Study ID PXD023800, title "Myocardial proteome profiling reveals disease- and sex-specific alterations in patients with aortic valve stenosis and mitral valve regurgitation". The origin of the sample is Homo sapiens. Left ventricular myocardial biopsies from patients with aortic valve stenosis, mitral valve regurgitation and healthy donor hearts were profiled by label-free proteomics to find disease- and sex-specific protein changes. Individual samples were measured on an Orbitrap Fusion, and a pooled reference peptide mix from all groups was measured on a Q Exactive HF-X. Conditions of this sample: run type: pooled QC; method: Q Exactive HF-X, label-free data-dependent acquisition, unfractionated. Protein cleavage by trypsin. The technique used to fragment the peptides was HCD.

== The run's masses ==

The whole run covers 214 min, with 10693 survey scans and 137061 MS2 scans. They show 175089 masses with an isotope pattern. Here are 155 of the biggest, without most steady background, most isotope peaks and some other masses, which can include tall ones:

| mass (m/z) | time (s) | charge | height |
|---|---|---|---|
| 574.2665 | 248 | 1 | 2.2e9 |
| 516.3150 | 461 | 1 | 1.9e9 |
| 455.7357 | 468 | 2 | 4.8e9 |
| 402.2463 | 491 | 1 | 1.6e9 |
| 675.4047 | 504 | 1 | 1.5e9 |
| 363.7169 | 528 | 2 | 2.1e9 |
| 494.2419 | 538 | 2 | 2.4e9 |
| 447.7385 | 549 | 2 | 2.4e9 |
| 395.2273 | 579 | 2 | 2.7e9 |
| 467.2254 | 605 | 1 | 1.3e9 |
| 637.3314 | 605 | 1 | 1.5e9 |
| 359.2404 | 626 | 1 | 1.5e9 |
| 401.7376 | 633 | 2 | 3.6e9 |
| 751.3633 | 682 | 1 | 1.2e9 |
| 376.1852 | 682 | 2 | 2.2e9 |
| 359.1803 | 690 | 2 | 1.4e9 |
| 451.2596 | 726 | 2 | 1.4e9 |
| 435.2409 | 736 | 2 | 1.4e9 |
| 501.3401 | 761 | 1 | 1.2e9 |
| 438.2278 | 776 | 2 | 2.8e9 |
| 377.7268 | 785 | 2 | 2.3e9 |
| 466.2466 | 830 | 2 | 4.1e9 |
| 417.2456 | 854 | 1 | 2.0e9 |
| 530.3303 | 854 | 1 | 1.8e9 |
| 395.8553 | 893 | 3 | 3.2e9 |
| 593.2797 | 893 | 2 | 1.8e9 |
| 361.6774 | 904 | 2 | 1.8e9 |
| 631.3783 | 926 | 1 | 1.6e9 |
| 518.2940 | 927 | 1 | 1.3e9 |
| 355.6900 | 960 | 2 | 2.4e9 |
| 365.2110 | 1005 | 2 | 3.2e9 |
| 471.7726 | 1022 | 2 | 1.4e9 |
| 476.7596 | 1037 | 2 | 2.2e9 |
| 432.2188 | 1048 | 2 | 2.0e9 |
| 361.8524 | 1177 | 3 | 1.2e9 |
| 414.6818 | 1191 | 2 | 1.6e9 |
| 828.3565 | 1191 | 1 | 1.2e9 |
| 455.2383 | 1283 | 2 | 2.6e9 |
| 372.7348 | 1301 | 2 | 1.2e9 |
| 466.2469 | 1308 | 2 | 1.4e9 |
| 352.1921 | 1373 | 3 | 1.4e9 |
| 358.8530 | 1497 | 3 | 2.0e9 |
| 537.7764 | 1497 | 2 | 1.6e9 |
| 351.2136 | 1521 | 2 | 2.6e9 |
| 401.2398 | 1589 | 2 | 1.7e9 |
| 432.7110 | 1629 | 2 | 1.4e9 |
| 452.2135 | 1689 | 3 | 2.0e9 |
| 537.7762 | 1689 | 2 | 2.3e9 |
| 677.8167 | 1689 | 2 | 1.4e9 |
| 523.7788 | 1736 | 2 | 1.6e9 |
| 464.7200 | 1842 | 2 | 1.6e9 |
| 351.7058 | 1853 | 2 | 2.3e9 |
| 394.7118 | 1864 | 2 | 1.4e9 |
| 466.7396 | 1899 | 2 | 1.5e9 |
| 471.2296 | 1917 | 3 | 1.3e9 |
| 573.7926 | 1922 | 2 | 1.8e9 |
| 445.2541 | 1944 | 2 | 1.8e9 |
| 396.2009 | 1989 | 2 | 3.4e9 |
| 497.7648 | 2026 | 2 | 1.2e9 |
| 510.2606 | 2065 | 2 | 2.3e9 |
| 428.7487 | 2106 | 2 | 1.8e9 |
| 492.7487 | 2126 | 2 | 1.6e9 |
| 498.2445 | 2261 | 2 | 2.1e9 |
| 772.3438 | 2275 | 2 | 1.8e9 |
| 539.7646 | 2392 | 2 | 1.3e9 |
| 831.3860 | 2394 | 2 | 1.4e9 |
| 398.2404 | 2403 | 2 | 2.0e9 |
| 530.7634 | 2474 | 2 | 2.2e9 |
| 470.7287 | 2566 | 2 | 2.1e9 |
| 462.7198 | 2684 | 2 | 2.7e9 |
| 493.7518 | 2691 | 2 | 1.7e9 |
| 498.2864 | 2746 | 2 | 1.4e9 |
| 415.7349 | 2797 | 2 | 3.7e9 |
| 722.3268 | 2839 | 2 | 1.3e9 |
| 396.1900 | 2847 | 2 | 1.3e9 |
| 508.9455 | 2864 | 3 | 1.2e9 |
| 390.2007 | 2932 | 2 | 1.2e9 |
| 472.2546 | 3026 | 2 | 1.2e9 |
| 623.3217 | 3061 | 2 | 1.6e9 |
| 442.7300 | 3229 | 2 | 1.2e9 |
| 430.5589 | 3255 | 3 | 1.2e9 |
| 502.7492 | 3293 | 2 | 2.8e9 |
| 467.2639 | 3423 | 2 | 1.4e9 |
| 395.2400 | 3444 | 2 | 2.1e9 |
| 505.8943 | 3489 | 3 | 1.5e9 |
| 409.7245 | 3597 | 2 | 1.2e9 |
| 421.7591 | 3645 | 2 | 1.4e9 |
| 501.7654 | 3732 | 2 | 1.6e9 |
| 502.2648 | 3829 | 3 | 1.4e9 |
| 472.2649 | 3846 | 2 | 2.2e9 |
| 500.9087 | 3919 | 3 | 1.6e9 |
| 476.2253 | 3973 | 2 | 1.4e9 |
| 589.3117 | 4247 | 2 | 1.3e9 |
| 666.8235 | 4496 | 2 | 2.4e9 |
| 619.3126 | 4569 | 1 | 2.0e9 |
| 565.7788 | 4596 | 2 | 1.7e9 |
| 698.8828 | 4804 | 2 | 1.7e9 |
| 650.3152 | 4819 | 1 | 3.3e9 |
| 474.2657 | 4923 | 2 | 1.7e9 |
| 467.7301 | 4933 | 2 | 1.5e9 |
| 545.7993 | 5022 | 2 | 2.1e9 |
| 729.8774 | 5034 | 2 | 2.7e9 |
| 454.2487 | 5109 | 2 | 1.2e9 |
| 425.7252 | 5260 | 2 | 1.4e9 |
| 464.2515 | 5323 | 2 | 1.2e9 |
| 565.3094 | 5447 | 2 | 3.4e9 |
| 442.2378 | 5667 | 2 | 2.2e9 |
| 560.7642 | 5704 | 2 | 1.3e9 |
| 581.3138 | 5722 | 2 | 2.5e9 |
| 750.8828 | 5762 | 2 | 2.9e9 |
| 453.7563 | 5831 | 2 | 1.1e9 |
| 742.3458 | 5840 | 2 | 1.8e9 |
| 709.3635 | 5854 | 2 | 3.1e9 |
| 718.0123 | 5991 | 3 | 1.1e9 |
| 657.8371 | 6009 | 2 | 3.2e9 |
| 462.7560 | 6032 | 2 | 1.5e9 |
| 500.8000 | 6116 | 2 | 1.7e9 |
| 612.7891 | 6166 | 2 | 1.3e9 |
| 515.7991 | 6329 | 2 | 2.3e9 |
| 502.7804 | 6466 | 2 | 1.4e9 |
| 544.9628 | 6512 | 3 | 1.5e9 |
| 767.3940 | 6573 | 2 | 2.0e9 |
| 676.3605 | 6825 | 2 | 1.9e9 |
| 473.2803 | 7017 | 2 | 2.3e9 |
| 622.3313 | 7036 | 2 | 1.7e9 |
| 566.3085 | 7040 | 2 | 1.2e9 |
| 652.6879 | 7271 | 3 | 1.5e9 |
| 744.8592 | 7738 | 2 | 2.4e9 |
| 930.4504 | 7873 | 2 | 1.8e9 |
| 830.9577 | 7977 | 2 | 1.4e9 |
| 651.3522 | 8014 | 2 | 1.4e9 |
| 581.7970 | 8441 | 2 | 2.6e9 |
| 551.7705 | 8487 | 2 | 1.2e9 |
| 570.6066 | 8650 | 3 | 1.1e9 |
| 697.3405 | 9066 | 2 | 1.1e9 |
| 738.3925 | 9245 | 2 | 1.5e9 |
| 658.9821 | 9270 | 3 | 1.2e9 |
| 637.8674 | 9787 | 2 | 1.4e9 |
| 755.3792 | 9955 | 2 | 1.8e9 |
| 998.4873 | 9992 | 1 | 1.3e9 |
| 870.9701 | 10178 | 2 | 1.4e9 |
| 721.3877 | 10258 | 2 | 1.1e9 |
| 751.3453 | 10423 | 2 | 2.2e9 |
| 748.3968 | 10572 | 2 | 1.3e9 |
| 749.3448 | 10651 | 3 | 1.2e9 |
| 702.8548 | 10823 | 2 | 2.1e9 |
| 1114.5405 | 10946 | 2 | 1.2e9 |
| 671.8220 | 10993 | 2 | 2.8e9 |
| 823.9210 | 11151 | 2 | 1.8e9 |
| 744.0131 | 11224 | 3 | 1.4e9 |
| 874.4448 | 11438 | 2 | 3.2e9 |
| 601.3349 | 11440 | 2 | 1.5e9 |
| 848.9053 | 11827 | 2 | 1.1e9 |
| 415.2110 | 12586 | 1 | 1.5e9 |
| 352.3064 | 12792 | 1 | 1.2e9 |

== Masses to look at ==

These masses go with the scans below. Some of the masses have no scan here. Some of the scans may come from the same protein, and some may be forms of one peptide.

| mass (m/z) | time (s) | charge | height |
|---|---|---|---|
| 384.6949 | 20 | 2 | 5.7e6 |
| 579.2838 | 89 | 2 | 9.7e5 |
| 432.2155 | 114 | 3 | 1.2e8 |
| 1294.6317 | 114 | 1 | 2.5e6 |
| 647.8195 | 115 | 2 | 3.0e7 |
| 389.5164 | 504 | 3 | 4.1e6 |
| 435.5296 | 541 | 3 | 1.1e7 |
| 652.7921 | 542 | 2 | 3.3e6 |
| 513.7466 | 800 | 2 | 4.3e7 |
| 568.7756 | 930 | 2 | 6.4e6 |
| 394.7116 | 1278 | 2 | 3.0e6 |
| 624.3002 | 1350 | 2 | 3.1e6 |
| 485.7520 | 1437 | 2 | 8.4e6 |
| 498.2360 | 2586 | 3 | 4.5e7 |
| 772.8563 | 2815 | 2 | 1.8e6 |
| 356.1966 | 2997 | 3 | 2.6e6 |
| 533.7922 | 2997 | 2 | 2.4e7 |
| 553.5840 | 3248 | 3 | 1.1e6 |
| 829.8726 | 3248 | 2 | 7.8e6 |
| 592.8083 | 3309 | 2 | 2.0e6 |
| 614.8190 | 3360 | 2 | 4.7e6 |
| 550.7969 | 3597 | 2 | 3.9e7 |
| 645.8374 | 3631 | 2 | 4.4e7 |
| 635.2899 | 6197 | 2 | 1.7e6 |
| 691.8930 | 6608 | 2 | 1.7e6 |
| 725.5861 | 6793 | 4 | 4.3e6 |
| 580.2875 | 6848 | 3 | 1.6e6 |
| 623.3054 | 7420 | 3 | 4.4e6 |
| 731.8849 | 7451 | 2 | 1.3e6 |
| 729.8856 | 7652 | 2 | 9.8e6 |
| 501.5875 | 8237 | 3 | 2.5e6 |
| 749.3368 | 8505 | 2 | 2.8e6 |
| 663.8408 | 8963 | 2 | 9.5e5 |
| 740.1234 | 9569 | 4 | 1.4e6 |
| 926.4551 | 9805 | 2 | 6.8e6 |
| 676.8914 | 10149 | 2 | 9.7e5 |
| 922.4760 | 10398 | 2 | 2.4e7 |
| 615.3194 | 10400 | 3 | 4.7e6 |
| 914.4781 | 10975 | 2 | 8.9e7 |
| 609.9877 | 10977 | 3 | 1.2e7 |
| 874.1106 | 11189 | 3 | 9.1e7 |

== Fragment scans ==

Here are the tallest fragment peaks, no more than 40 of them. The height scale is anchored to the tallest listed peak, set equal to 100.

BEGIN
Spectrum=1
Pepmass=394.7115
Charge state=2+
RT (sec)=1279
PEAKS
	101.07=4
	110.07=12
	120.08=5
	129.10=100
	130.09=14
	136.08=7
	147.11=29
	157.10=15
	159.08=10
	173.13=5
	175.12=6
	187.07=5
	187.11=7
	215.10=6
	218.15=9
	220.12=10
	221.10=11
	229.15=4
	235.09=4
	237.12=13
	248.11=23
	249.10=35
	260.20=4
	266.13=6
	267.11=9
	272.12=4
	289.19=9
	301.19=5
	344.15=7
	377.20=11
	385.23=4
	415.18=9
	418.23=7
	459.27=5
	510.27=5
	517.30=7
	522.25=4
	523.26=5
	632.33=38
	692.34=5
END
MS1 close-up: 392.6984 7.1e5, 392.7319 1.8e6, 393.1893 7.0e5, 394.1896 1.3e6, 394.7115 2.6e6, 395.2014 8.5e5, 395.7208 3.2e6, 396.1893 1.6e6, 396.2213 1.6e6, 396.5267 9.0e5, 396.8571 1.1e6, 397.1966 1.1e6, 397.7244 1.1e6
Matched peaks: {"147.11": "y1 +K", "218.15": "y2 +A", "289.19": "y3 +A", "418.23": "y4 +E", "517.30": "y5 +V", "632.33": "y6 +D", "157.10": "b2 +GV", "272.12": "b3 +D", "130.09": "y1-17", "129.10": "a2", "187.11": "int VD-28", "215.10": "int VD", "344.15": "int DVE", "415.18": "int DVEA"}
Hits:
  GVDVEAAK	99%

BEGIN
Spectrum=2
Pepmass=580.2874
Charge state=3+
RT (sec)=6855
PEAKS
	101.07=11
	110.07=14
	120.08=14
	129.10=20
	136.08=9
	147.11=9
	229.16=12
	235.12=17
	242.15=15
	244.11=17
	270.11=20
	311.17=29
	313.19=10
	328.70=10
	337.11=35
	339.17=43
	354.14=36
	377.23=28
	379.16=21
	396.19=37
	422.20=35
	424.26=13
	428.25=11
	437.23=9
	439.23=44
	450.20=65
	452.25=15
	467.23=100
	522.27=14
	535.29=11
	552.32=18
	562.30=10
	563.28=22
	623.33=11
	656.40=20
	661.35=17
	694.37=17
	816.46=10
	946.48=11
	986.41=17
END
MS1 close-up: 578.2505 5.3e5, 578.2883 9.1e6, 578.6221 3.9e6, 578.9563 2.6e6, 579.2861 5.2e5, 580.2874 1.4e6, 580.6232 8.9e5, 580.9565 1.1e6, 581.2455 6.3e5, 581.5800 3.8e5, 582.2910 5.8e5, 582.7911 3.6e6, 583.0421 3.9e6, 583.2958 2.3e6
Matched peaks: {"229.16": "y2 +PL", "656.40": "y6", "328.70": "y6^2", "377.23": "y7^2 +P", "437.23": "b3 +WLH", "986.41": "b8", "110.07": "immonium H"}
Hits:
  WLHSMTDDPPTTKPL	85%

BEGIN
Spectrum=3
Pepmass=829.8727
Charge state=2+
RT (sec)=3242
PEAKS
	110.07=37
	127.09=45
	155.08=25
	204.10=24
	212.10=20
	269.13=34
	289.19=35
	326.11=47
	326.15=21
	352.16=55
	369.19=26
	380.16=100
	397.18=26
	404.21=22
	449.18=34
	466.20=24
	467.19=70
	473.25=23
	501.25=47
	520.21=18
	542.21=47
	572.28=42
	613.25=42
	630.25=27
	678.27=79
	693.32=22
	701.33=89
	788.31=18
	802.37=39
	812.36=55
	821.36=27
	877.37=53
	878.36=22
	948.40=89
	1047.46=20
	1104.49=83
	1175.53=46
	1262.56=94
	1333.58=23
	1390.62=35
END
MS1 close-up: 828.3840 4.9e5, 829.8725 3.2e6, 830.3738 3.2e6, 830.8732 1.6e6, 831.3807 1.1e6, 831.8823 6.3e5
Matched peaks: {"678.27": "y5", "877.37": "y7 +AQ", "948.40": "y8 +A", "1104.49": "y10 +GV", "1175.53": "y11 +A", "1262.56": "y12 +S", "1390.62": "y14 +GA", "155.08": "b2 +GP", "269.13": "b3 +N", "326.15": "b4 +G", "397.18": "b5 +A", "380.16": "b5-17", "466.20": "b6-18", "467.19": "b6-17", "127.09": "a2", "369.19": "a5", "821.36": "parent-17^2", "212.10": "int PN", "110.07": "immonium H"}
Hits:
  GPNGASAGVAAQHSQC(cam)F	99%

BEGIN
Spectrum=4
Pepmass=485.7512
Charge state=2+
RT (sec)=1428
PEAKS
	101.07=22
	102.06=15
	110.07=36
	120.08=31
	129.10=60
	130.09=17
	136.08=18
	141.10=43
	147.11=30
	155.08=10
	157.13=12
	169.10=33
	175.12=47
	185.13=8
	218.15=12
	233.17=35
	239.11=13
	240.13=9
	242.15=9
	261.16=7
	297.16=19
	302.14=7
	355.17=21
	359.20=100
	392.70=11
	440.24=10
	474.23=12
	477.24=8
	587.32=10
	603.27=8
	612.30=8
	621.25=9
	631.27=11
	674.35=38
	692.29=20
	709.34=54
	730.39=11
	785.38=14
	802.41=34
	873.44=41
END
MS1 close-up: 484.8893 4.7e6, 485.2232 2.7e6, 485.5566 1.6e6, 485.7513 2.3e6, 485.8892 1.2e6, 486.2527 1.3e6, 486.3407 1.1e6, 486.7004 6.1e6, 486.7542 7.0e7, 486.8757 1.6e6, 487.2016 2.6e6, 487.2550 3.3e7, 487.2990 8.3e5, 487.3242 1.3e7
Matched peaks: {"175.12": "y1 +R", "359.20": "y3 +PS", "474.23": "y4 +D", "587.32": "y5 +L", "674.35": "y6 +S", "802.41": "y7 +Q", "873.44": "y8 +A", "169.10": "b2 +PA", "297.16": "b3 +Q", "612.30": "b6 +SLD", "785.38": "y7-17", "392.70": "y7-18^2", "141.10": "a2", "477.24": "parent-17^2", "101.07": "immonium Q"}
Hits:
  PAQSLDPSR	99%

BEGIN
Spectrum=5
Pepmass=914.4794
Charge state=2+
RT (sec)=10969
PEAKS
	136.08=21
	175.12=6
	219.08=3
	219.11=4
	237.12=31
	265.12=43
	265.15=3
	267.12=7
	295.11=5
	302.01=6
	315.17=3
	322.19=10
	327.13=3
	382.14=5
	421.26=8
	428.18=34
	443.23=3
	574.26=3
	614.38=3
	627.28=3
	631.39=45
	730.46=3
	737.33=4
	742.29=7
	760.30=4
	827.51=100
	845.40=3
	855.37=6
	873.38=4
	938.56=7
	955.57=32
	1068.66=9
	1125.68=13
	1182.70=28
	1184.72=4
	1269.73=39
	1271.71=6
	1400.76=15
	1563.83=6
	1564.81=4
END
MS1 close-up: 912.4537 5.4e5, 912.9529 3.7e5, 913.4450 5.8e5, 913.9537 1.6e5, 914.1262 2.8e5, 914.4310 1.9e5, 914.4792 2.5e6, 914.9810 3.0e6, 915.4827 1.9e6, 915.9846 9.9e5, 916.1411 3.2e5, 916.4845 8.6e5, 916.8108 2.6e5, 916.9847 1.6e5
Matched peaks: {"175.12": "y1 +R", "322.19": "y2 +F", "421.26": "y3 +V", "631.39": "y5 +PI", "730.46": "y6 +V", "827.51": "y7 +P", "955.57": "y8 +Q", "1068.66": "y9 +L", "1125.68": "y10 +G", "1182.70": "y11 +G", "1269.73": "y12 +S", "1563.83": "y14 +YM", "265.12": "b2 +TY", "428.18": "b3 +Y", "760.30": "b7", "873.38": "b8 +L", "742.29": "b7-18", "855.37": "b8-18", "237.12": "a2", "219.08": "int MS", "267.12": "int YM-28", "295.11": "int YM", "315.17": "int SGGL", "327.13": "int YY", "382.14": "int YMS", "136.08": "immonium Y"}
Hits:
  TYYMSGGLQPVPIVFR	99%

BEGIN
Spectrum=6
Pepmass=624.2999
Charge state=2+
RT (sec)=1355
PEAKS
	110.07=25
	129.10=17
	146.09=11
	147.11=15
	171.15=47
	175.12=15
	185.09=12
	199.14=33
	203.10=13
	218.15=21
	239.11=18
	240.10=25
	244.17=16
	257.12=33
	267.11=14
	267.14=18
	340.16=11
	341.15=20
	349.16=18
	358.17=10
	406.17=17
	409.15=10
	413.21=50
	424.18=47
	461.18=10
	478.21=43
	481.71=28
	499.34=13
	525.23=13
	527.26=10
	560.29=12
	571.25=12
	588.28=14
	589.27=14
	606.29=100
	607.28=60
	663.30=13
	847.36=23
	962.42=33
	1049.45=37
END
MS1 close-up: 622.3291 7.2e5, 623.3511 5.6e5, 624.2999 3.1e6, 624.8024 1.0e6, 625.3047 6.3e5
Matched peaks: {"147.11": "y1 +K", "218.15": "y2 +A", "663.30": "y6", "962.42": "y8 +P(ox)W", "481.71": "y8^2", "1049.45": "y9 +S", "525.23": "y9^2", "199.14": "b2 +VV", "129.10": "y1-18", "171.15": "a2"}
Hits:
  VVSP(ox)WNSEDAK	45%
  VVSPW(ox)NSEDAK	30%

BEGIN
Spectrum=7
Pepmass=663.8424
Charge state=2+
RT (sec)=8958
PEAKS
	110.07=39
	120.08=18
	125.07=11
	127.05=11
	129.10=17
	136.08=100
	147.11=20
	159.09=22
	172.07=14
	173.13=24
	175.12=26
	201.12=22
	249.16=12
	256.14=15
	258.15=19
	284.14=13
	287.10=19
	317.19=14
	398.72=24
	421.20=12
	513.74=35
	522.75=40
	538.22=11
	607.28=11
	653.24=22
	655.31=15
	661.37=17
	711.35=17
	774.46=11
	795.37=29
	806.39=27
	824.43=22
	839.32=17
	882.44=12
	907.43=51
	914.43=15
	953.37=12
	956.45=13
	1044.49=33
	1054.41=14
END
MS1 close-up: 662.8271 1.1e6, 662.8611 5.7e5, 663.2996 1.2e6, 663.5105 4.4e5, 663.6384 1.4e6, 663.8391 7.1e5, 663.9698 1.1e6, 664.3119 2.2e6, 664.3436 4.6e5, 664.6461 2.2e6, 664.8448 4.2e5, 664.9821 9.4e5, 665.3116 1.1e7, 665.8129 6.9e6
Matched peaks: {"147.11": "y1 +K", "711.35": "y7", "956.45": "y10 +SSA", "201.12": "b2 +SL", "258.15": "b3 +G", "129.10": "y1-18", "173.13": "a2", "120.08": "immonium F"}
Hits:
  SLGLSSAAASMFGK	75%

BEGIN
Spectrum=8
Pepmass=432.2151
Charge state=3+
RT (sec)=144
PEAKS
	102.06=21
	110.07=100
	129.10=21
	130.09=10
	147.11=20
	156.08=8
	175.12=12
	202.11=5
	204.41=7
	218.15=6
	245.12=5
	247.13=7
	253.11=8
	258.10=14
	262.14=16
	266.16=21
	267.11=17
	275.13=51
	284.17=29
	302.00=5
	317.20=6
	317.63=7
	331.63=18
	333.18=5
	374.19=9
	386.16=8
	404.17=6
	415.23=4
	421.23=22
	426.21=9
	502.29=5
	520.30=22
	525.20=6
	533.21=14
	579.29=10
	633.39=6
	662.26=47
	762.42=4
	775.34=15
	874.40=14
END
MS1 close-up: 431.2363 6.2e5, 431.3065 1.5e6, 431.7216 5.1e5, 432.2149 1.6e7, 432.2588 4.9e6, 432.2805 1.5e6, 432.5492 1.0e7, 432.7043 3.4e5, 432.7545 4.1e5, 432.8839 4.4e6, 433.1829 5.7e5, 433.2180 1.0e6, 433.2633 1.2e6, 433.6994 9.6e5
Matched peaks: {"147.11": "y1 +K", "284.17": "y2 +H", "421.23": "y3 +H", "520.30": "y4 +V", "633.39": "y5 +I", "317.20": "y5^2", "762.42": "y6 +E", "579.29": "y9^2 +HEE", "275.13": "b2 +HH", "404.17": "b3 +E", "533.21": "b4 +E", "267.11": "b4^2", "662.26": "b5 +E", "331.63": "b5^2", "775.34": "b6 +I", "874.40": "b7 +V", "129.10": "y1-18", "130.09": "y1-17", "266.16": "y2-18", "502.29": "y4-18", "386.16": "b3-18", "247.13": "a2", "426.21": "parent-18^3", "374.19": "int VHH", "525.20": "int HEEE", "102.06": "immonium E", "110.07": "immonium H"}
Hits:
  HHEEEIVHHK	99%

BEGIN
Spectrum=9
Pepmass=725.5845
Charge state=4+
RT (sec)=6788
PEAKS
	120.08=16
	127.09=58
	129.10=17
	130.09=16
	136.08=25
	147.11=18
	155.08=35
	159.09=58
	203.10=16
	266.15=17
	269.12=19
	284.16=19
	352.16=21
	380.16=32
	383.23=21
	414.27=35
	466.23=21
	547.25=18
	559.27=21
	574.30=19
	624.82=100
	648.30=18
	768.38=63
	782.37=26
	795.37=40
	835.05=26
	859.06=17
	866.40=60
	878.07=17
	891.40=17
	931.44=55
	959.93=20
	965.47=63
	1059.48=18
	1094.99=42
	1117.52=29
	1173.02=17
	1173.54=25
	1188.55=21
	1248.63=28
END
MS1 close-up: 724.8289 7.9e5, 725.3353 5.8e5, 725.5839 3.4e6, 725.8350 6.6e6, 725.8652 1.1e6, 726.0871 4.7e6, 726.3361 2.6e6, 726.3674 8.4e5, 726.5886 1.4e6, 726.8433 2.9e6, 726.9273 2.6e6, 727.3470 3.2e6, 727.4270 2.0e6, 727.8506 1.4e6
Matched peaks: {"147.11": "y1 +K", "414.27": "y4 +PGL", "574.30": "y5 +C(cam)", "768.38": "y7 +GH", "931.44": "y8 +Y", "466.23": "y8^2", "1117.52": "y9 +W", "559.27": "y9^2", "1188.55": "y10 +A", "891.40": "y15^2", "959.93": "y16^2 +H", "1059.48": "y18^2 +AQ", "835.05": "y23^3", "155.08": "b2 +GP", "269.12": "b3 +N", "1094.99": "b22^2", "129.10": "y1-18", "130.09": "y1-17", "380.16": "b5-17", "127.09": "a2", "120.08": "immonium F", "136.08": "immonium Y", "159.09": "immonium W"}
Hits:
  GPNGASAGVAAQHSQC(cam)FAAWYGHC(cam)PGLK	99%

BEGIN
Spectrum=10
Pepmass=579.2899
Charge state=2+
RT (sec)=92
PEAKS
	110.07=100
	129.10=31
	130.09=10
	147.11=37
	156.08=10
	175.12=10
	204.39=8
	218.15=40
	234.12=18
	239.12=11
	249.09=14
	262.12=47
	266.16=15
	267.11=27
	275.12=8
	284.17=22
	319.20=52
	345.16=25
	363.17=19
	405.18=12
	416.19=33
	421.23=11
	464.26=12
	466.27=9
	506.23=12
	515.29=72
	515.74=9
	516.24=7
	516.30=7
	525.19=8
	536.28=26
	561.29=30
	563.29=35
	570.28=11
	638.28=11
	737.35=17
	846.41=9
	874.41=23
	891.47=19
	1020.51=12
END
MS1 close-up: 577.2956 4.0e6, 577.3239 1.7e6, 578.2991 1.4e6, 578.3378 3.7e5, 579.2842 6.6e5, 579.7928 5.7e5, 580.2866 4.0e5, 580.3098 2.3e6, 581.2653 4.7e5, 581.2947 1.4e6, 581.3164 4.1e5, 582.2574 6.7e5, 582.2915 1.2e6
Relative to scan 8, this peptide measures about 137.06 Da lighter. Shared peaks include scan 8's y1, y2 and y3. Moved by the same mass: scan 8's b3 to 267.11 (b2 here), b5 to 525.19 (b4 here), b6 to 638.28 (b5 here), b7 to 737.35 (b6 here).
Matched peaks: {"147.11": "y1 +K", "284.17": "y2 +H", "421.23": "y3 +H", "891.47": "y7", "1020.51": "y8 +E", "267.11": "b2 +HE", "525.19": "b4 +EE", "638.28": "b5 +I", "737.35": "b6 +V", "874.41": "b7 +H", "506.23": "b8^2 +H", "129.10": "y1-18", "130.09": "y1-17", "266.16": "y2-18", "249.09": "b2-18", "239.12": "a2", "846.41": "a7", "570.28": "parent-18^2", "110.07": "immonium H"}
Hits:
  HEEEIVHHK	99%

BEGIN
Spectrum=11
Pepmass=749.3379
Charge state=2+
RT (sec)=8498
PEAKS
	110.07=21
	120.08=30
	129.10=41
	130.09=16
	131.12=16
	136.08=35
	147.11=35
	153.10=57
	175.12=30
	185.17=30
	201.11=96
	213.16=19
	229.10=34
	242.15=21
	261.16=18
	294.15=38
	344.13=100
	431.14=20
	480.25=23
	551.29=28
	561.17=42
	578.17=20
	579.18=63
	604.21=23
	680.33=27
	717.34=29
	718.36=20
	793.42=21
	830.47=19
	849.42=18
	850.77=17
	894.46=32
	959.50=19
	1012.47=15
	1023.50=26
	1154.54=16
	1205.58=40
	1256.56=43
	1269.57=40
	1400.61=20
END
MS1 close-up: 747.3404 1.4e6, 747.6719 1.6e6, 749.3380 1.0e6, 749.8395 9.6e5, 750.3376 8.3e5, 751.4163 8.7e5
Matched peaks: {"147.11": "y1 +K", "294.15": "y2 +M(ox)", "480.25": "y4 +SV", "551.29": "y5 +A", "680.33": "y6 +E", "793.42": "y7 +I", "894.46": "y8 +T", "1023.50": "y9 +E", "1154.54": "y10 +M", "1269.57": "y11 +D", "1400.61": "y12 +M", "229.10": "b2 +PM", "344.13": "b3 +D", "604.21": "b5 +ME", "129.10": "y1-18", "130.09": "y1-17", "959.50": "y9-64", "1205.58": "y11-64", "201.11": "a2", "717.34": "parent-64^2"}
Hits:
  PMDMETIEASVM(ox)K	99%

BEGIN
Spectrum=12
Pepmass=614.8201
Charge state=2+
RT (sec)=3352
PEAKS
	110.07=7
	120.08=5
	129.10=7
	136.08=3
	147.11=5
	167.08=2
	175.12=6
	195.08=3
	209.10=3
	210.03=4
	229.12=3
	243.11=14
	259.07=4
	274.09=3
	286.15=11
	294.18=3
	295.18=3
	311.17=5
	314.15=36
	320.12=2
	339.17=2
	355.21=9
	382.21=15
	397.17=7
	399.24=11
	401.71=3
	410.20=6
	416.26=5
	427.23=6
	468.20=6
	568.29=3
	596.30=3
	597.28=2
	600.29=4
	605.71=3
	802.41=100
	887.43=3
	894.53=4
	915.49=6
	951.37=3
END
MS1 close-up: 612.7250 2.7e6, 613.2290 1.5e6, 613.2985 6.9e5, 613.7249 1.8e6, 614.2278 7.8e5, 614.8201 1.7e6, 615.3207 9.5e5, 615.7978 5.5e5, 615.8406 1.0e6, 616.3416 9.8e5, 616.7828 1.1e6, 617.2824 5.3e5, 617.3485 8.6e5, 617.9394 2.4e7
Matched peaks: {"175.12": "y1 +R", "416.26": "y3 +QI", "802.41": "y7", "401.71": "y7^2", "915.49": "y8 +I", "243.11": "b3 +AGN", "314.15": "b4 +A", "427.23": "b5 +I", "399.24": "y3-17", "410.20": "b5-17", "286.15": "a4"}
Hits:
  AGNAIPSSDQIR	85%

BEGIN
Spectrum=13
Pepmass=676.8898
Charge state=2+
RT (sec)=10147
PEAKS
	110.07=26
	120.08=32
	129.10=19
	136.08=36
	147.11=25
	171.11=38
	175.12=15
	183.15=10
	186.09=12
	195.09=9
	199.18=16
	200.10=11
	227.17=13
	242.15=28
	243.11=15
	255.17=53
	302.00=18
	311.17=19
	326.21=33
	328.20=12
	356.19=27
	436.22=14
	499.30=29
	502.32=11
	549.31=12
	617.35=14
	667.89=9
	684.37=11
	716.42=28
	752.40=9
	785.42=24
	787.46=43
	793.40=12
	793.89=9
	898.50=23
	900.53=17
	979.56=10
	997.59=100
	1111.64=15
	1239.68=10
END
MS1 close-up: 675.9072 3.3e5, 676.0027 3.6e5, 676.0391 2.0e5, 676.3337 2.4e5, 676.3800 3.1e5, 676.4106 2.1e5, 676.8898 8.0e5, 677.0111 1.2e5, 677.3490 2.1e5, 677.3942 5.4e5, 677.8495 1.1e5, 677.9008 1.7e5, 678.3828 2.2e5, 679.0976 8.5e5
Matched peaks: {"147.11": "y1 +K", "502.32": "y4 +LLE", "617.35": "y5 +D", "716.42": "y6 +V", "787.46": "y7 +A", "900.53": "y8 +L", "997.59": "y9 +P", "499.30": "y9^2", "1111.64": "y10 +N", "1239.68": "y12 +GA", "171.11": "b2 +IG", "242.15": "b3 +A", "356.19": "b4 +N", "129.10": "y1-18", "436.22": "b5-17", "549.31": "b6-17", "328.20": "a4", "667.89": "parent-18^2", "186.09": "int AN", "199.18": "int LL-28", "227.17": "int LL", "243.11": "int GAN"}
Hits:
  IGANPLAVDLLEK	90%

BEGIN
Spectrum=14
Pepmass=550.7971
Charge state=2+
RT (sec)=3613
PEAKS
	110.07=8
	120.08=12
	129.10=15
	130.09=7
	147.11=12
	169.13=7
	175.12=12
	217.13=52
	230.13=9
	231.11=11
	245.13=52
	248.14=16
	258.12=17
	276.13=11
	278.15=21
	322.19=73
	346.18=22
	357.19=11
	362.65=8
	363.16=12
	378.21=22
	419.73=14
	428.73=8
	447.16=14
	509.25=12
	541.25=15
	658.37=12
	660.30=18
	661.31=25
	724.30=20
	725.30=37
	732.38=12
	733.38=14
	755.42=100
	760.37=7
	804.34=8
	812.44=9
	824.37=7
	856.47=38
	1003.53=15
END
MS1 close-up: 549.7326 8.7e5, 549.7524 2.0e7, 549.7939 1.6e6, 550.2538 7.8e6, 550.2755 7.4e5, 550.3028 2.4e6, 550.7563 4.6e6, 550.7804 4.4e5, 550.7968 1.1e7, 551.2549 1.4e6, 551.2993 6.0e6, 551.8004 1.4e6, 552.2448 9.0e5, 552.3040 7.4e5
Matched peaks: no assignments
Hits: unknown

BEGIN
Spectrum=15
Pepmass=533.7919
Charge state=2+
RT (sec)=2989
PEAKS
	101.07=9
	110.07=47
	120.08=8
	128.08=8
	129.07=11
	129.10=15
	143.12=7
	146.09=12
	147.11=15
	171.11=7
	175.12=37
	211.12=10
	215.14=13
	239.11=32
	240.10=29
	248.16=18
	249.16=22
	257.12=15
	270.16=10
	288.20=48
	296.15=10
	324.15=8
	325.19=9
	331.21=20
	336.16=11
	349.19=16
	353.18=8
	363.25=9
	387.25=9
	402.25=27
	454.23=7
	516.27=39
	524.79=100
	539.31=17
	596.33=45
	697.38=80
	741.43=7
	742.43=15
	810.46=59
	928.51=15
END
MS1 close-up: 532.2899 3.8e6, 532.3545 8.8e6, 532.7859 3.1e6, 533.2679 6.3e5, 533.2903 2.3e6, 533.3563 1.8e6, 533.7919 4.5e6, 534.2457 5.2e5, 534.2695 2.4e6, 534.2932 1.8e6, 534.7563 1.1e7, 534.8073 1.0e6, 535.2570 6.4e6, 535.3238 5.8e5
Matched peaks: {"175.12": "y1 +R", "288.20": "y2 +L", "402.25": "y4 +GG", "539.31": "y5 +H", "270.16": "y5^2", "596.33": "y6 +G", "697.38": "y7 +T", "349.19": "y7^2", "810.46": "y8 +I", "257.12": "b2 +QQ", "239.11": "b2-18", "240.10": "b2-17", "353.18": "b3-17", "454.23": "b4-17", "101.07": "a1", "524.79": "parent-18^2", "143.12": "int GL-28", "171.11": "int GL", "215.14": "int IT", "110.07": "immonium H"}
Hits:
  QQITGHGGLR	99%

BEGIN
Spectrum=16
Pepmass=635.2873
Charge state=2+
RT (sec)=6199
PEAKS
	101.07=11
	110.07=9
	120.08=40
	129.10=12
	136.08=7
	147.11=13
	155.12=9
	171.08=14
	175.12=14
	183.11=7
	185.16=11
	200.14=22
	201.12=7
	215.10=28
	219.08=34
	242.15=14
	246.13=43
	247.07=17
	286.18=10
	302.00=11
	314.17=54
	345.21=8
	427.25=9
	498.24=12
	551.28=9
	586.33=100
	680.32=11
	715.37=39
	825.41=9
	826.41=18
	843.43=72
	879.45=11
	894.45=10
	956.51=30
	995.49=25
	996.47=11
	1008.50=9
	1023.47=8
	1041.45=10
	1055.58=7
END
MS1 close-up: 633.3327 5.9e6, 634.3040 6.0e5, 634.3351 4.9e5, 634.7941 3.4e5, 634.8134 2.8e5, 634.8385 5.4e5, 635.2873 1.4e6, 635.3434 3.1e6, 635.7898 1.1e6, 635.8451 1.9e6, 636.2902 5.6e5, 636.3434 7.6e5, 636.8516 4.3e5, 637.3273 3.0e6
Against scan 11, this peptide measures about 228.10 Da lighter. The peaks in common include scan 11's y1, y5, y6 and y8.
Matched peaks: {"147.11": "y1 +K", "551.28": "y5", "680.32": "y6 +E", "894.45": "y8 +TI", "247.07": "b2 +DM", "129.10": "y1-18", "219.08": "a2"}
Hits:
  DMETIEASVM(ox)K	80%

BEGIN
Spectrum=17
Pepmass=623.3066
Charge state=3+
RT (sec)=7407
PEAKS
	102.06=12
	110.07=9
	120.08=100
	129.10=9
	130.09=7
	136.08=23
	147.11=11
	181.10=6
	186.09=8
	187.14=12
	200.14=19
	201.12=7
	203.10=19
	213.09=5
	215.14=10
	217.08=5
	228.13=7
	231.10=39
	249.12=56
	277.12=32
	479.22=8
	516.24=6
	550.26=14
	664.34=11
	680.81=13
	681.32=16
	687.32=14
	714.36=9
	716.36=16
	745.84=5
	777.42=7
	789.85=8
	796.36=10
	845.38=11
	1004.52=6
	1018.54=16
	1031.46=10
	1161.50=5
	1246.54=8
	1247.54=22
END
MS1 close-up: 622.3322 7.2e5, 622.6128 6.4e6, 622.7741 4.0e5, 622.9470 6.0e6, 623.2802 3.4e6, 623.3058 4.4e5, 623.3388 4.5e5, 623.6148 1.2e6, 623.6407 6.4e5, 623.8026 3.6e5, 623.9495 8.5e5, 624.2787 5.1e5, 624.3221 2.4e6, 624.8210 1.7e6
Matched peaks: {"147.11": "y1 +K", "664.34": "y6", "777.42": "y7 +I", "215.14": "b2 +TI", "714.36": "b6", "129.10": "y1-18", "130.09": "y1-17", "187.14": "a2", "102.06": "immonium E"}
Hits:
  TIRPMDM(ox)ETIEASVMK	85%

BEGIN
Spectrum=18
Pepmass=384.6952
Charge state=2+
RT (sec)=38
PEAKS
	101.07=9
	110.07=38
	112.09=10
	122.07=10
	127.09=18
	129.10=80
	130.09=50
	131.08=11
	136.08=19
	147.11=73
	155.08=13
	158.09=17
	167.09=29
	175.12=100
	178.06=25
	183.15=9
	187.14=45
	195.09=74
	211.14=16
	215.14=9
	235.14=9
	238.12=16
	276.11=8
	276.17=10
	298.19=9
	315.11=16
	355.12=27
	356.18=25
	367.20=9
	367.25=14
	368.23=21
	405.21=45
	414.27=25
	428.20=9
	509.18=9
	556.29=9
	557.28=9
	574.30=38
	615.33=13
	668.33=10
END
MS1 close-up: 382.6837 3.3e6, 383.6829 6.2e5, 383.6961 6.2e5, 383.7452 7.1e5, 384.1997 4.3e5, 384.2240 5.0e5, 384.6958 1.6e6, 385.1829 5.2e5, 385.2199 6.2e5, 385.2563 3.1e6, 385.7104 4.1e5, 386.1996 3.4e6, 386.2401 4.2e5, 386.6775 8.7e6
Against scan 9, the neutral mass is about 2130.93 Da lighter. Recurring here: that scan's y1, y4 and y5.
Matched peaks: {"147.11": "y1 +K", "414.27": "y4 +PGL", "574.30": "y5 +C(cam)", "356.18": "y6^2 +H", "195.09": "b2 +GH", "355.12": "b3 +C(cam)", "129.10": "y1-18", "130.09": "y1-17", "557.28": "y5-17", "167.09": "a2", "127.09": "int PG-28", "155.08": "int PG", "315.11": "int C(cam)PG", "428.20": "int C(cam)PGL", "110.07": "immonium H"}
Hits:
  GHC(cam)PGLK	99%

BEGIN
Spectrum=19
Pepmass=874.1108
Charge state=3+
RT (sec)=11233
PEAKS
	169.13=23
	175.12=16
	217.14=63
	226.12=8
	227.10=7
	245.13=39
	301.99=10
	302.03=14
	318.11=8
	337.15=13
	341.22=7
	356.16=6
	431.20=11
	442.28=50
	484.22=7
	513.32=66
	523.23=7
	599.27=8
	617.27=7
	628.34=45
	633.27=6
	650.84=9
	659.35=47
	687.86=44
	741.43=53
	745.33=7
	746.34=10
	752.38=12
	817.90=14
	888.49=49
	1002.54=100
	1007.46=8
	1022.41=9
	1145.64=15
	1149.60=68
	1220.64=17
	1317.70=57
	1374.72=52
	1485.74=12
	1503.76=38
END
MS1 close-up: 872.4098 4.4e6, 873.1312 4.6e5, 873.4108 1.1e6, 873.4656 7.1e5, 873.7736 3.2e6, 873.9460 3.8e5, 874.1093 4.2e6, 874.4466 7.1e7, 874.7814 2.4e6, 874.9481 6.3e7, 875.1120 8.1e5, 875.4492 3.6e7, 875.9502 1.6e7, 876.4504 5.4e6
Matched peaks: {"175.12": "y1 +R", "442.28": "y4 +PAV", "513.32": "y5 +A", "628.34": "y6 +D", "741.43": "y7 +L", "888.49": "y8 +F", "1002.54": "y9 +N", "1149.60": "y10 +F", "1220.64": "y11 +A", "1317.70": "y12 +P", "659.35": "y12^2", "1374.72": "y13 +G", "687.86": "y13^2", "1503.76": "y14 +E", "752.38": "y14^2", "650.84": "y12-17^2", "1485.74": "y14-18", "226.12": "int GPA"}
Hits:
  VGAEIC(cam)ARIM(ox)EGPAFNFLDAPAVR	99%

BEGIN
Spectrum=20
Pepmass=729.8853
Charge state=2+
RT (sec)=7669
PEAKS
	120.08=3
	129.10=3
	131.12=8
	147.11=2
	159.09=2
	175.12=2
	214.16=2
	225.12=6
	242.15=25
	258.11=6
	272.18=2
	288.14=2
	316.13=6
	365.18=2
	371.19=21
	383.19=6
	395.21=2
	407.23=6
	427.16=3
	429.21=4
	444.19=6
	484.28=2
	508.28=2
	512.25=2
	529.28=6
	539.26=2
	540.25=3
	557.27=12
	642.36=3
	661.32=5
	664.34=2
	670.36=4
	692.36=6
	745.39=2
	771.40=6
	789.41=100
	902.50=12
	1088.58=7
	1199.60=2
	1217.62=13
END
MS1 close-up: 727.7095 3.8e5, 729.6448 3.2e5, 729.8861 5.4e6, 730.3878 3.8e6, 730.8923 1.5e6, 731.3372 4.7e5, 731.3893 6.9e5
Matched peaks: {"147.11": "y1 +K", "407.23": "y3 +PY", "508.28": "y4 +T", "692.36": "y6 +PS", "789.41": "y7 +P", "395.21": "y7^2", "902.50": "y8 +I", "1088.58": "y9 +W", "1217.62": "y10 +E", "242.15": "b2 +IQ", "371.19": "b3 +E", "557.27": "b4 +W", "670.36": "b5 +I", "129.10": "y1-18", "771.40": "y7-18", "1199.60": "y10-18", "664.34": "y11-18^2", "225.12": "b2-17", "539.26": "b4-18", "540.25": "b4-17", "214.16": "a2", "529.28": "a4", "642.36": "a5", "258.11": "int QE", "288.14": "int EW-28", "316.13": "int EW", "383.19": "int PPST", "429.21": "int EWI", "444.19": "int QEW", "159.09": "immonium W"}
Hits:
  IQEWIPPSTPYK	99%

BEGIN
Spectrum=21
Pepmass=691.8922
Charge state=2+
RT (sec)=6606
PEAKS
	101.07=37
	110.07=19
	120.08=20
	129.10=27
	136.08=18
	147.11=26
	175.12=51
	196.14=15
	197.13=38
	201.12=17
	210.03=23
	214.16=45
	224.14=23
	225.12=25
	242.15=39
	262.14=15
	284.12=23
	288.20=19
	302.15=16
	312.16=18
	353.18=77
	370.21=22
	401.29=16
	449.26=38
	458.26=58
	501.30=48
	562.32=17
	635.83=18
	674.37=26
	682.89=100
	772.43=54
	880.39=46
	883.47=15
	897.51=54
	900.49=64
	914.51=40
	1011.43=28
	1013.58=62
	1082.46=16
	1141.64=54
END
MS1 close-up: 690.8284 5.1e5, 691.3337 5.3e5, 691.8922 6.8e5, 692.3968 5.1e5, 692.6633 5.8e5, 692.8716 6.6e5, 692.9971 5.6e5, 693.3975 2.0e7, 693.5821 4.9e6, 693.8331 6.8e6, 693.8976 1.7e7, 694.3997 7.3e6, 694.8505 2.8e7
Matched peaks: {"175.12": "y1 +R", "288.20": "y2 +L", "401.29": "y3 +L", "772.43": "y6 +NQE", "900.49": "y7 +Q", "1013.58": "y8 +L", "1141.64": "y9 +Q", "242.15": "b2 +QL", "370.21": "b3 +Q", "883.47": "y7-17", "562.32": "y9-18^2", "224.14": "b2-18", "225.12": "b2-17", "353.18": "b3-17", "101.07": "a1", "214.16": "a2", "682.89": "parent-18^2"}
Hits:
  QLQLQNQELLR	99%

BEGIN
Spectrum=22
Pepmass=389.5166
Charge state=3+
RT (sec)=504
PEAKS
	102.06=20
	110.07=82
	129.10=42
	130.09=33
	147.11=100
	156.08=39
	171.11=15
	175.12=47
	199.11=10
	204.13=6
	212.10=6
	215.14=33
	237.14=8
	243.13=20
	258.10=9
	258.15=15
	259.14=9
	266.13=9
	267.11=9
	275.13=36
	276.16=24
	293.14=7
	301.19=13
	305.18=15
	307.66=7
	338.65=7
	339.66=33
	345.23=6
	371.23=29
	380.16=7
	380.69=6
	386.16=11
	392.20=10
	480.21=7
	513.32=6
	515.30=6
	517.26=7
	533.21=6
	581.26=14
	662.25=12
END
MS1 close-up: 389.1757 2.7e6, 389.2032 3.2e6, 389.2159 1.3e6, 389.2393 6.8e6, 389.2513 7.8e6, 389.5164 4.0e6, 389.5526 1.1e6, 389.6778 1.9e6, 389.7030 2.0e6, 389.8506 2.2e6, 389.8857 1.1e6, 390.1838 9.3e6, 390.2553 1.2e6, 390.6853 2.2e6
Compared with scan 8, the neutral mass is about 128.10 Da lighter. Shared peaks include that scan's b2, b4, b4^2 and b5. Shifted by that mass: scan 8's y2 to 156.08 (y1 here), y3 to 293.14 (y2 here), y4 to 392.20 (y3 here).
Matched peaks: {"156.08": "y1 +H", "293.14": "y2 +H", "392.20": "y3 +V", "275.13": "b2 +HH", "533.21": "b4 +EE", "267.11": "b4^2", "662.25": "b5 +E", "386.16": "b3-18", "102.06": "immonium E", "110.07": "immonium H"}
Hits:
  HHEEEIVHH	99%

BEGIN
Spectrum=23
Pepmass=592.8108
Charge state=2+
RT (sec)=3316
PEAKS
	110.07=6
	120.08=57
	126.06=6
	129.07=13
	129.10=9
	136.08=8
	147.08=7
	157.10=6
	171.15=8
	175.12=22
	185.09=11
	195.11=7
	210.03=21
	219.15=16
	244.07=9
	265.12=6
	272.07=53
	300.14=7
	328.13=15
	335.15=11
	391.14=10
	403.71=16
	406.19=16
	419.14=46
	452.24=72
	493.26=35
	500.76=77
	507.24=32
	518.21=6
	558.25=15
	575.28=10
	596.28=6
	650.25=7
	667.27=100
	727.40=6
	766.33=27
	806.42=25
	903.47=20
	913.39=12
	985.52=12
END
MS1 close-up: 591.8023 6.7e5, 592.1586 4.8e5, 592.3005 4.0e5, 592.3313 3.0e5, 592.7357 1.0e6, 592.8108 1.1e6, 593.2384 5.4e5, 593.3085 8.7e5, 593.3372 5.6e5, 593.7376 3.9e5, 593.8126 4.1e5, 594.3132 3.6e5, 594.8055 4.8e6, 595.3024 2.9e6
Matched peaks: {"806.42": "y8", "403.71": "y8^2", "903.47": "y9 +P", "452.24": "y9^2", "500.76": "y10^2 +P", "185.09": "b2 +PS", "157.10": "a2"}
Hits:
  PSPPPVTTSSSK	50%

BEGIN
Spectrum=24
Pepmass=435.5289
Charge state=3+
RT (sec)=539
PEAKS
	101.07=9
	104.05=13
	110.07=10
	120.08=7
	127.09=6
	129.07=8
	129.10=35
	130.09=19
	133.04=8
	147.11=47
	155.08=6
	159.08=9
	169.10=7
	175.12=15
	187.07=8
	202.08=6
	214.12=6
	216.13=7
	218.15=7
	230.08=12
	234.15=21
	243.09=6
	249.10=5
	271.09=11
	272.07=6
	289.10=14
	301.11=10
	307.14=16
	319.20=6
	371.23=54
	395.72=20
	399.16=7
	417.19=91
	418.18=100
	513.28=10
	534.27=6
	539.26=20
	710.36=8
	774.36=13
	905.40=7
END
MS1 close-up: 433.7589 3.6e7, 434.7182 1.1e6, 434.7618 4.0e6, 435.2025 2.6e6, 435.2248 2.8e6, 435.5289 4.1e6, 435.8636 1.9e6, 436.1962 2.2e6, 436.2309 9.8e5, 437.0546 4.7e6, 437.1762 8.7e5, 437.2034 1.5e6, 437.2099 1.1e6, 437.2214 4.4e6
Matched peaks: {"147.11": "y1 +K", "218.15": "y2 +A", "319.20": "y3 +T", "513.28": "y5 +GH", "774.36": "y7 +NM(ox)", "905.40": "y8 +M", "214.12": "b2 +VN", "129.10": "y1-18", "130.09": "y1-17", "710.36": "y7-64", "301.11": "int NDA", "104.05": "immonium M", "110.07": "immonium H"}
Hits:
  VNDAMNM(ox)GHTAK	98%

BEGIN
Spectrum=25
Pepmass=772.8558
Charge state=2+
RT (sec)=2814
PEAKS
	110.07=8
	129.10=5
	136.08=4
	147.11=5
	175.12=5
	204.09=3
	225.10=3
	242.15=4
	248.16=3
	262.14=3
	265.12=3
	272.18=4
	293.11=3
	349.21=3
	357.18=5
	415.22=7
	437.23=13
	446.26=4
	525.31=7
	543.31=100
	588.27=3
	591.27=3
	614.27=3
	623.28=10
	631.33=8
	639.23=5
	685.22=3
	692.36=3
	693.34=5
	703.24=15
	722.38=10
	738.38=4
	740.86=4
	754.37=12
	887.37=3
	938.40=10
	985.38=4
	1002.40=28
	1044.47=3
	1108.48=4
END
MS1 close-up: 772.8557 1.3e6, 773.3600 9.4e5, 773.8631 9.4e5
Matched peaks: {"147.11": "y1 +K", "248.16": "y2 +T", "349.21": "y3 +T", "446.26": "y4 +P", "543.31": "y5 +P", "1108.48": "y10", "623.28": "y11^2 +H", "437.23": "b3 +WLH", "887.37": "b7", "1002.40": "b8 +D", "129.10": "y1-18", "525.31": "y5-18", "591.27": "y11-64^2", "614.27": "y11-18^2", "938.40": "b8-64", "272.18": "a2", "740.86": "parent-64^2", "225.10": "int HS", "110.07": "immonium H"}
Hits:
  WLHSM(ox)TDDPPTTK	99%

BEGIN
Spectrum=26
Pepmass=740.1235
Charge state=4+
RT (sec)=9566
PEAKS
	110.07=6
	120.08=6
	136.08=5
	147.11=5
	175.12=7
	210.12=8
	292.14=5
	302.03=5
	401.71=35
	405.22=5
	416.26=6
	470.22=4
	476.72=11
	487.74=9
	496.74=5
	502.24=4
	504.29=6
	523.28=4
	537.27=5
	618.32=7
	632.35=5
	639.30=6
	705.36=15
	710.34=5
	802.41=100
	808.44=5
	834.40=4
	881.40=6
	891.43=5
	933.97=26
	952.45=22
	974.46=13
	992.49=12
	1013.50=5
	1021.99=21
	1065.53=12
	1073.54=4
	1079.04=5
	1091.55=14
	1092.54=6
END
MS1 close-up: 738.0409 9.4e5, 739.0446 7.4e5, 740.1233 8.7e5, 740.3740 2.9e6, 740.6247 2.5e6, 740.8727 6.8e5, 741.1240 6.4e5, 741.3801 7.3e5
Relative to scan 12, this peptide measures about 1728.84 Da heavier. Recurring here: that scan's y1, y3, y7 and y7^2.
Matched peaks: {"175.12": "y1 +R", "416.26": "y3 +QI", "618.32": "y5 +SD", "705.36": "y6 +S", "802.41": "y7 +P", "401.71": "y7^2", "933.97": "y17^2", "292.14": "b3 +GPH", "405.22": "b4 +L", "504.29": "b5 +V", "632.35": "b6 +Q", "834.40": "b8 +SD", "891.43": "b9 +G", "992.49": "b10 +T", "496.74": "b10^2", "1091.55": "b11 +V", "1021.99": "b20^2", "710.34": "y14-17^2", "974.46": "b10-18", "487.74": "b10-18^2", "1073.54": "b11-18", "537.27": "b11-18^2", "1013.50": "b20-17^2", "502.24": "int PFWA", "639.30": "int PFWAH", "110.07": "immonium H", "120.08": "immonium F"}
Hits:
  GPHLVQSDGTVPFWAHAGNAIPSSDQIR	99%

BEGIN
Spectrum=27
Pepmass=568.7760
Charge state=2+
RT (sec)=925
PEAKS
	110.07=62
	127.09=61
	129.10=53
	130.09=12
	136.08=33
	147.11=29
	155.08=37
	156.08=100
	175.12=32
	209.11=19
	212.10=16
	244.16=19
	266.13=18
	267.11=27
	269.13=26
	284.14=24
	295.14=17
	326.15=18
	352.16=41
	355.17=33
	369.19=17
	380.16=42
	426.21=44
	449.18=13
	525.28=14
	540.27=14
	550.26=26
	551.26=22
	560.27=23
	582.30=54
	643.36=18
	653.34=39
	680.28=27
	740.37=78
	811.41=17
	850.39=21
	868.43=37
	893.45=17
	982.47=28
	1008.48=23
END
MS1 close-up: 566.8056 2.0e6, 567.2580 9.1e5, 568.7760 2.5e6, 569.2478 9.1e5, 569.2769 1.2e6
Relative to scan 3, this peptide measures about 522.19 Da lighter. The peaks in common include that scan's b2, b3 and b4. Shifted by that mass: scan 3's y5 to 156.08 (y1 here), y7 to 355.17 (y3 here), y8 to 426.21 (y4 here), y10 to 582.30 (y6 here), y11 to 653.34 (y7 here).
Matched peaks: {"156.08": "y1 +H", "284.14": "y2 +Q", "355.17": "y3 +A", "426.21": "y4 +A", "525.28": "y5 +V", "582.30": "y6 +G", "653.34": "y7 +A", "740.37": "y8 +S", "811.41": "y9 +A", "868.43": "y10 +G", "982.47": "y11 +N", "540.27": "y12^2 +P", "155.08": "b2 +GP", "269.13": "b3 +N", "326.15": "b4 +G", "266.13": "y2-18", "267.11": "y2-17", "380.16": "b5-17", "127.09": "a2", "212.10": "int PN", "110.07": "immonium H"}
Hits:
  GPNGASAGVAAQH	99%

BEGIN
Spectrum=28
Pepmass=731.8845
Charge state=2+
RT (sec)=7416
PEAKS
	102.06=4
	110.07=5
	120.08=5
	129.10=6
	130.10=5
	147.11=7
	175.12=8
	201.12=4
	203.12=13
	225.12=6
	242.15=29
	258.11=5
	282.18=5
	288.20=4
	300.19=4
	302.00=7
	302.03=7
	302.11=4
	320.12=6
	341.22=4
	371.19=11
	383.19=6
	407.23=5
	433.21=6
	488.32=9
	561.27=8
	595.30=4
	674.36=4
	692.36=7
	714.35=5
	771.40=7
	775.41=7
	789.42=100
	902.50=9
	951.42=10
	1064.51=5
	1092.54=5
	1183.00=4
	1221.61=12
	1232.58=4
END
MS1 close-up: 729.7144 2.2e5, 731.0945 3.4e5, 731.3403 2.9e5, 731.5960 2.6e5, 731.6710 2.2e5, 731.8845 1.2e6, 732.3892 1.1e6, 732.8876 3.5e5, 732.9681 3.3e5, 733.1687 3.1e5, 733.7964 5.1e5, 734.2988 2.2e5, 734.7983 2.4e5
Compared with scan 20, the neutral mass is about 4.00 Da heavier. Recurring here: scan 20's b2, b3, y1, y3, y6, y7 and y8. Shifted by that mass: that scan's b4 to 561.27, b5 to 674.36, y10 to 1221.61.
Matched peaks: {"147.11": "y1 +K", "407.23": "y3 +PY", "692.36": "y6 +PST", "789.42": "y7 +P", "902.50": "y8 +I", "1221.61": "y10 +EW(kyn)", "242.15": "b2 +IQ", "371.19": "b3 +E", "561.27": "b4 +W(kyn)", "674.36": "b5 +I", "771.40": "b6 +P", "129.10": "y1-18", "225.12": "b2-17", "258.11": "int QE", "302.11": "int EW(kyn)-18", "320.12": "int EW(kyn)", "383.19": "int PPST", "433.21": "int EW(kyn)I", "102.06": "immonium E"}
Hits:
  IQEW(kyn)IPPSTPYK	90%

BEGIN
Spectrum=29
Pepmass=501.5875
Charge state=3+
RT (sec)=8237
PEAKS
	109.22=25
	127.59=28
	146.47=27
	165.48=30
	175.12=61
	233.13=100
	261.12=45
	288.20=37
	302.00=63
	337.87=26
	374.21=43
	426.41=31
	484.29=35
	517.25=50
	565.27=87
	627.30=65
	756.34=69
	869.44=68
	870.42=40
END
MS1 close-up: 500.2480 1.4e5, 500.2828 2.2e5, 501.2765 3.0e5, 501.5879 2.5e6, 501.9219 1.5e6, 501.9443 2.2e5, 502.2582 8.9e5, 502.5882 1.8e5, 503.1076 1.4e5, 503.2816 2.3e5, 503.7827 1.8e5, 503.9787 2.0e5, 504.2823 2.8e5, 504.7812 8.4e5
Matched peaks: {"175.12": "y1 +R", "627.30": "y4 +HW(diox)P", "756.34": "y5 +E", "869.44": "y6 +I", "565.27": "y8^2 +PY", "261.12": "b2 +M(ox)L", "374.21": "b3 +I", "233.13": "a2"}
Hits:
  M(ox)LIPYIEHW(diox)PR	85%

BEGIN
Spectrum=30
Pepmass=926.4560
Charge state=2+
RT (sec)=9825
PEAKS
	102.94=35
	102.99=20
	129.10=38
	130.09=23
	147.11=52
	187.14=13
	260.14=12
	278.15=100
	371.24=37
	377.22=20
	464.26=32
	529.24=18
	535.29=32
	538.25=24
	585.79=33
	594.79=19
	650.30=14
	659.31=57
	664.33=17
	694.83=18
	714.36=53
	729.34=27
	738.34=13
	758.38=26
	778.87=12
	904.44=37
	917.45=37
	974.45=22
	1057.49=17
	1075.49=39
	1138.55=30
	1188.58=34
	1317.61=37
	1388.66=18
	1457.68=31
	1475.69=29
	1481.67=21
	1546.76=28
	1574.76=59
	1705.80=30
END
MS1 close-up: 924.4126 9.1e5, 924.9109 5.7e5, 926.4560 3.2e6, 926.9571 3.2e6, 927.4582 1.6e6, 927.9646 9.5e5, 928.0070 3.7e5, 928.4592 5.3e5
Against scan 17, this peptide measures about 16.00 Da lighter. The peaks in common include that scan's b6, y1 and y6.
Matched peaks: {"147.11": "y1 +K", "278.15": "y2 +M", "377.22": "y3 +V", "464.26": "y4 +S", "535.29": "y5 +A", "664.33": "y6 +E", "1138.55": "y10", "1481.67": "y13 +PMD", "371.24": "b3 +TIR", "714.36": "b6 +PMD", "974.45": "b8 +ME", "1075.49": "b9 +T", "538.25": "b9^2", "1188.58": "b10 +I", "594.79": "b10^2", "1317.61": "b11 +E", "659.31": "b11^2", "1388.66": "b12 +A", "694.83": "b12^2", "1475.69": "b13 +S", "738.34": "b13^2", "1574.76": "b14 +V", "1705.80": "b15 +M", "129.10": "y1-18", "130.09": "y1-17", "260.14": "y2-18", "1057.49": "b9-18", "529.24": "b9-18^2", "585.79": "b10-18^2", "650.30": "b11-18^2", "1457.68": "b13-18", "729.34": "b13-18^2", "187.14": "a2", "1546.76": "a14", "917.45": "parent-18^2"}
Hits:
  TIRPMDMETIEASVMK	99%

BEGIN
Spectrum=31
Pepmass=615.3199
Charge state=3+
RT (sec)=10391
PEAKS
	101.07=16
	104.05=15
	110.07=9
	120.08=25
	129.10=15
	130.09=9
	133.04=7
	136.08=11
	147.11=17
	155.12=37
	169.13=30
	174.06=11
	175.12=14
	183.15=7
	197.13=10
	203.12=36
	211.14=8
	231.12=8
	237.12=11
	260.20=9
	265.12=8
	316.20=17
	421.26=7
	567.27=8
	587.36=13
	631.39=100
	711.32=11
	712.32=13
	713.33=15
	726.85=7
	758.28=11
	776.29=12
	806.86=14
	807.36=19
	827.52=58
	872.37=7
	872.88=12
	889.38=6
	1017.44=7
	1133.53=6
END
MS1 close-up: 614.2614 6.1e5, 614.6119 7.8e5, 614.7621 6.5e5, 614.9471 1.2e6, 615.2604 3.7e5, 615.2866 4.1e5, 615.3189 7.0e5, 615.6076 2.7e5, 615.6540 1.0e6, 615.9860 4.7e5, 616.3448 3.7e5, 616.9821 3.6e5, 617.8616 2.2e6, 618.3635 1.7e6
Compared with scan 5, the neutral mass is about 15.99 Da heavier. Recurring here: that scan's b2, y1, y3, y5 and y7. Shifted by that mass: scan 5's b7 to 776.29, b8 to 889.38.
Matched peaks: {"175.12": "y1 +R", "421.26": "y3 +VF", "631.39": "y5 +PI", "316.20": "y5^2", "827.52": "y7 +PV", "265.12": "b2 +TY", "776.29": "b7", "889.38": "b8 +L", "1017.44": "b9 +Q", "758.28": "b7-18", "237.12": "a2", "169.13": "int PV-28", "183.15": "int PI-28", "197.13": "int PV", "211.14": "int PI", "101.07": "immonium Q", "104.05": "immonium M", "120.08": "immonium F", "136.08": "immonium Y"}
Hits:
  TYYM(ox)SGGLQPVPIVFR	90%

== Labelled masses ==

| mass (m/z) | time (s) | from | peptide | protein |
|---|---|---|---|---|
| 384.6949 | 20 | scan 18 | GHC(cam)PGLK | PDHB |
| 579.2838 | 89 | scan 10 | HEEEIVHHK | ATP5IF1 |
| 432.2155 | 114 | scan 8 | HHEEEIVHHK | ATP5IF1 |
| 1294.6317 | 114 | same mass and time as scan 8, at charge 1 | HHEEEIVHHK | ATP5IF1 |
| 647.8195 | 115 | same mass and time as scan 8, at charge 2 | HHEEEIVHHK | ATP5IF1 |
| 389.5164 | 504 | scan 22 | HHEEEIVHH | ATP5IF1 |
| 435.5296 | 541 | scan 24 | VNDAMNM(ox)GHTAK | COQ9 |
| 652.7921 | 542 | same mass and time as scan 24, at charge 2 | VNDAMNM(ox)GHTAK | COQ9 |
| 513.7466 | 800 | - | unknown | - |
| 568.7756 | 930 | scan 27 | GPNGASAGVAAQH | PDHB |
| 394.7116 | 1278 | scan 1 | GVDVEAAK | PPP1R12C |
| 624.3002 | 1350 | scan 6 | VVSP(ox)WNSEDAK (only a guess) | PDHB, if the peptide is right |
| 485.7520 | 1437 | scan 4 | PAQSLDPSR | PPP1R12C |
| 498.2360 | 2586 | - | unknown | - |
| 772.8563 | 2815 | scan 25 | WLHSM(ox)TDDPPTTK | NDUFA12 |
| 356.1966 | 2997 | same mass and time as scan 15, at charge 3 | QQITGHGGLR | NDUFA12 |
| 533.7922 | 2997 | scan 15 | QQITGHGGLR | NDUFA12 |
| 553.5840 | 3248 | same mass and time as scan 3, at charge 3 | GPNGASAGVAAQHSQC(cam)F | PDHB |
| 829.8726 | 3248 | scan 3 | GPNGASAGVAAQHSQC(cam)F | PDHB |
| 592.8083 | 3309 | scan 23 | PSPPPVTTSSSK (only a guess) | KIAA1217, if the peptide is right |
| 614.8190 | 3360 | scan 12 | AGNAIPSSDQIR | LMAN1 |
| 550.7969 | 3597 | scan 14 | unknown | - |
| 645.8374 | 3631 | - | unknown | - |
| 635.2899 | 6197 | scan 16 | DMETIEASVM(ox)K (uncertain) | PDHB, if the peptide is right |
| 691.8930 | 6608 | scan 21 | QLQLQNQELLR | KIAA1217 |
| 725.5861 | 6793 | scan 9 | GPNGASAGVAAQHSQC(cam)FAAWYGHC(cam)PGLK | PDHB |
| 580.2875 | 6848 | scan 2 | WLHSMTDDPPTTKPL | NDUFA12 |
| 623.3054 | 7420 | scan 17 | TIRPMDM(ox)ETIEASVMK | PDHB |
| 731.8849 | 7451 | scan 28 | IQEW(kyn)IPPSTPYK | NDUFA12 |
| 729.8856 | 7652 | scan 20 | IQEWIPPSTPYK | NDUFA12 |
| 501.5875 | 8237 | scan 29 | M(ox)LIPYIEHW(diox)PR | COQ9 |
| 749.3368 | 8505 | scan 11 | PMDMETIEASVM(ox)K | PDHB |
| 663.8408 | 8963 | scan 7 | SLGLSSAAASMFGK (uncertain) | COQ9, if the peptide is right |
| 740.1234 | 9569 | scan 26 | GPHLVQSDGTVPFWAHAGNAIPSSDQIR | LMAN1 |
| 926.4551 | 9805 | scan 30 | TIRPMDMETIEASVMK | PDHB |
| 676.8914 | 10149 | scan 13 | IGANPLAVDLLEK | MAPK14 |
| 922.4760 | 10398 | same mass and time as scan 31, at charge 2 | TYYM(ox)SGGLQPVPIVFR | PDHB |
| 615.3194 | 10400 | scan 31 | TYYM(ox)SGGLQPVPIVFR | PDHB |
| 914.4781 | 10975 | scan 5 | TYYMSGGLQPVPIVFR | PDHB |
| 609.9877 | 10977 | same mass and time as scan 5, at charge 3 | TYYMSGGLQPVPIVFR | PDHB |
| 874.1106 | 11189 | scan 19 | VGAEIC(cam)ARIM(ox)EGPAFNFLDAPAVR | PDHB |

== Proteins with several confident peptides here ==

- Scans 1 and 4: 2 peptides of Protein phosphatase 1 regulatory subunit 12C (PPP1R12C, Q9BZL4). These scans cover residues 191-198 and 584-592 of its 782 residues.
- Scans 2, 15, 20, 25 and 28: 4 peptides of NADH dehydrogenase [ubiquinone] 1 alpha subcomplex subunit 12 (NDUFA12, Q9UI09). These scans cover residues 12-21, 89-103 and 134-145 of its 145 residues.
- Scans 3, 5, 9, 11, 17, 18, 19, 27, 30 and 31: 8 peptides of Pyruvate dehydrogenase E1 component subunit beta, mitochondrial (PDHB, P11177). These scans cover residues 130-173, 270-285 and 301-324 of its 359 residues. Scans 6 and 16 may belong here too.
- Scans 8, 10 and 22: 3 peptides of ATPase inhibitor, mitochondrial (ATP5IF1, Q9UII2). These scans cover residues 73-82 of its 106 residues.
- Scans 12 and 26: 2 peptides of Protein ERGIC-53 (LMAN1, P49257). These scans cover residues 54-81 of its 510 residues.
- Scans 24 and 29: 2 peptides of Ubiquinone biosynthesis protein COQ9, mitochondrial (COQ9, O75208). These scans cover residues 192-202 and 277-288 of its 318 residues. Scan 7 may belong here too.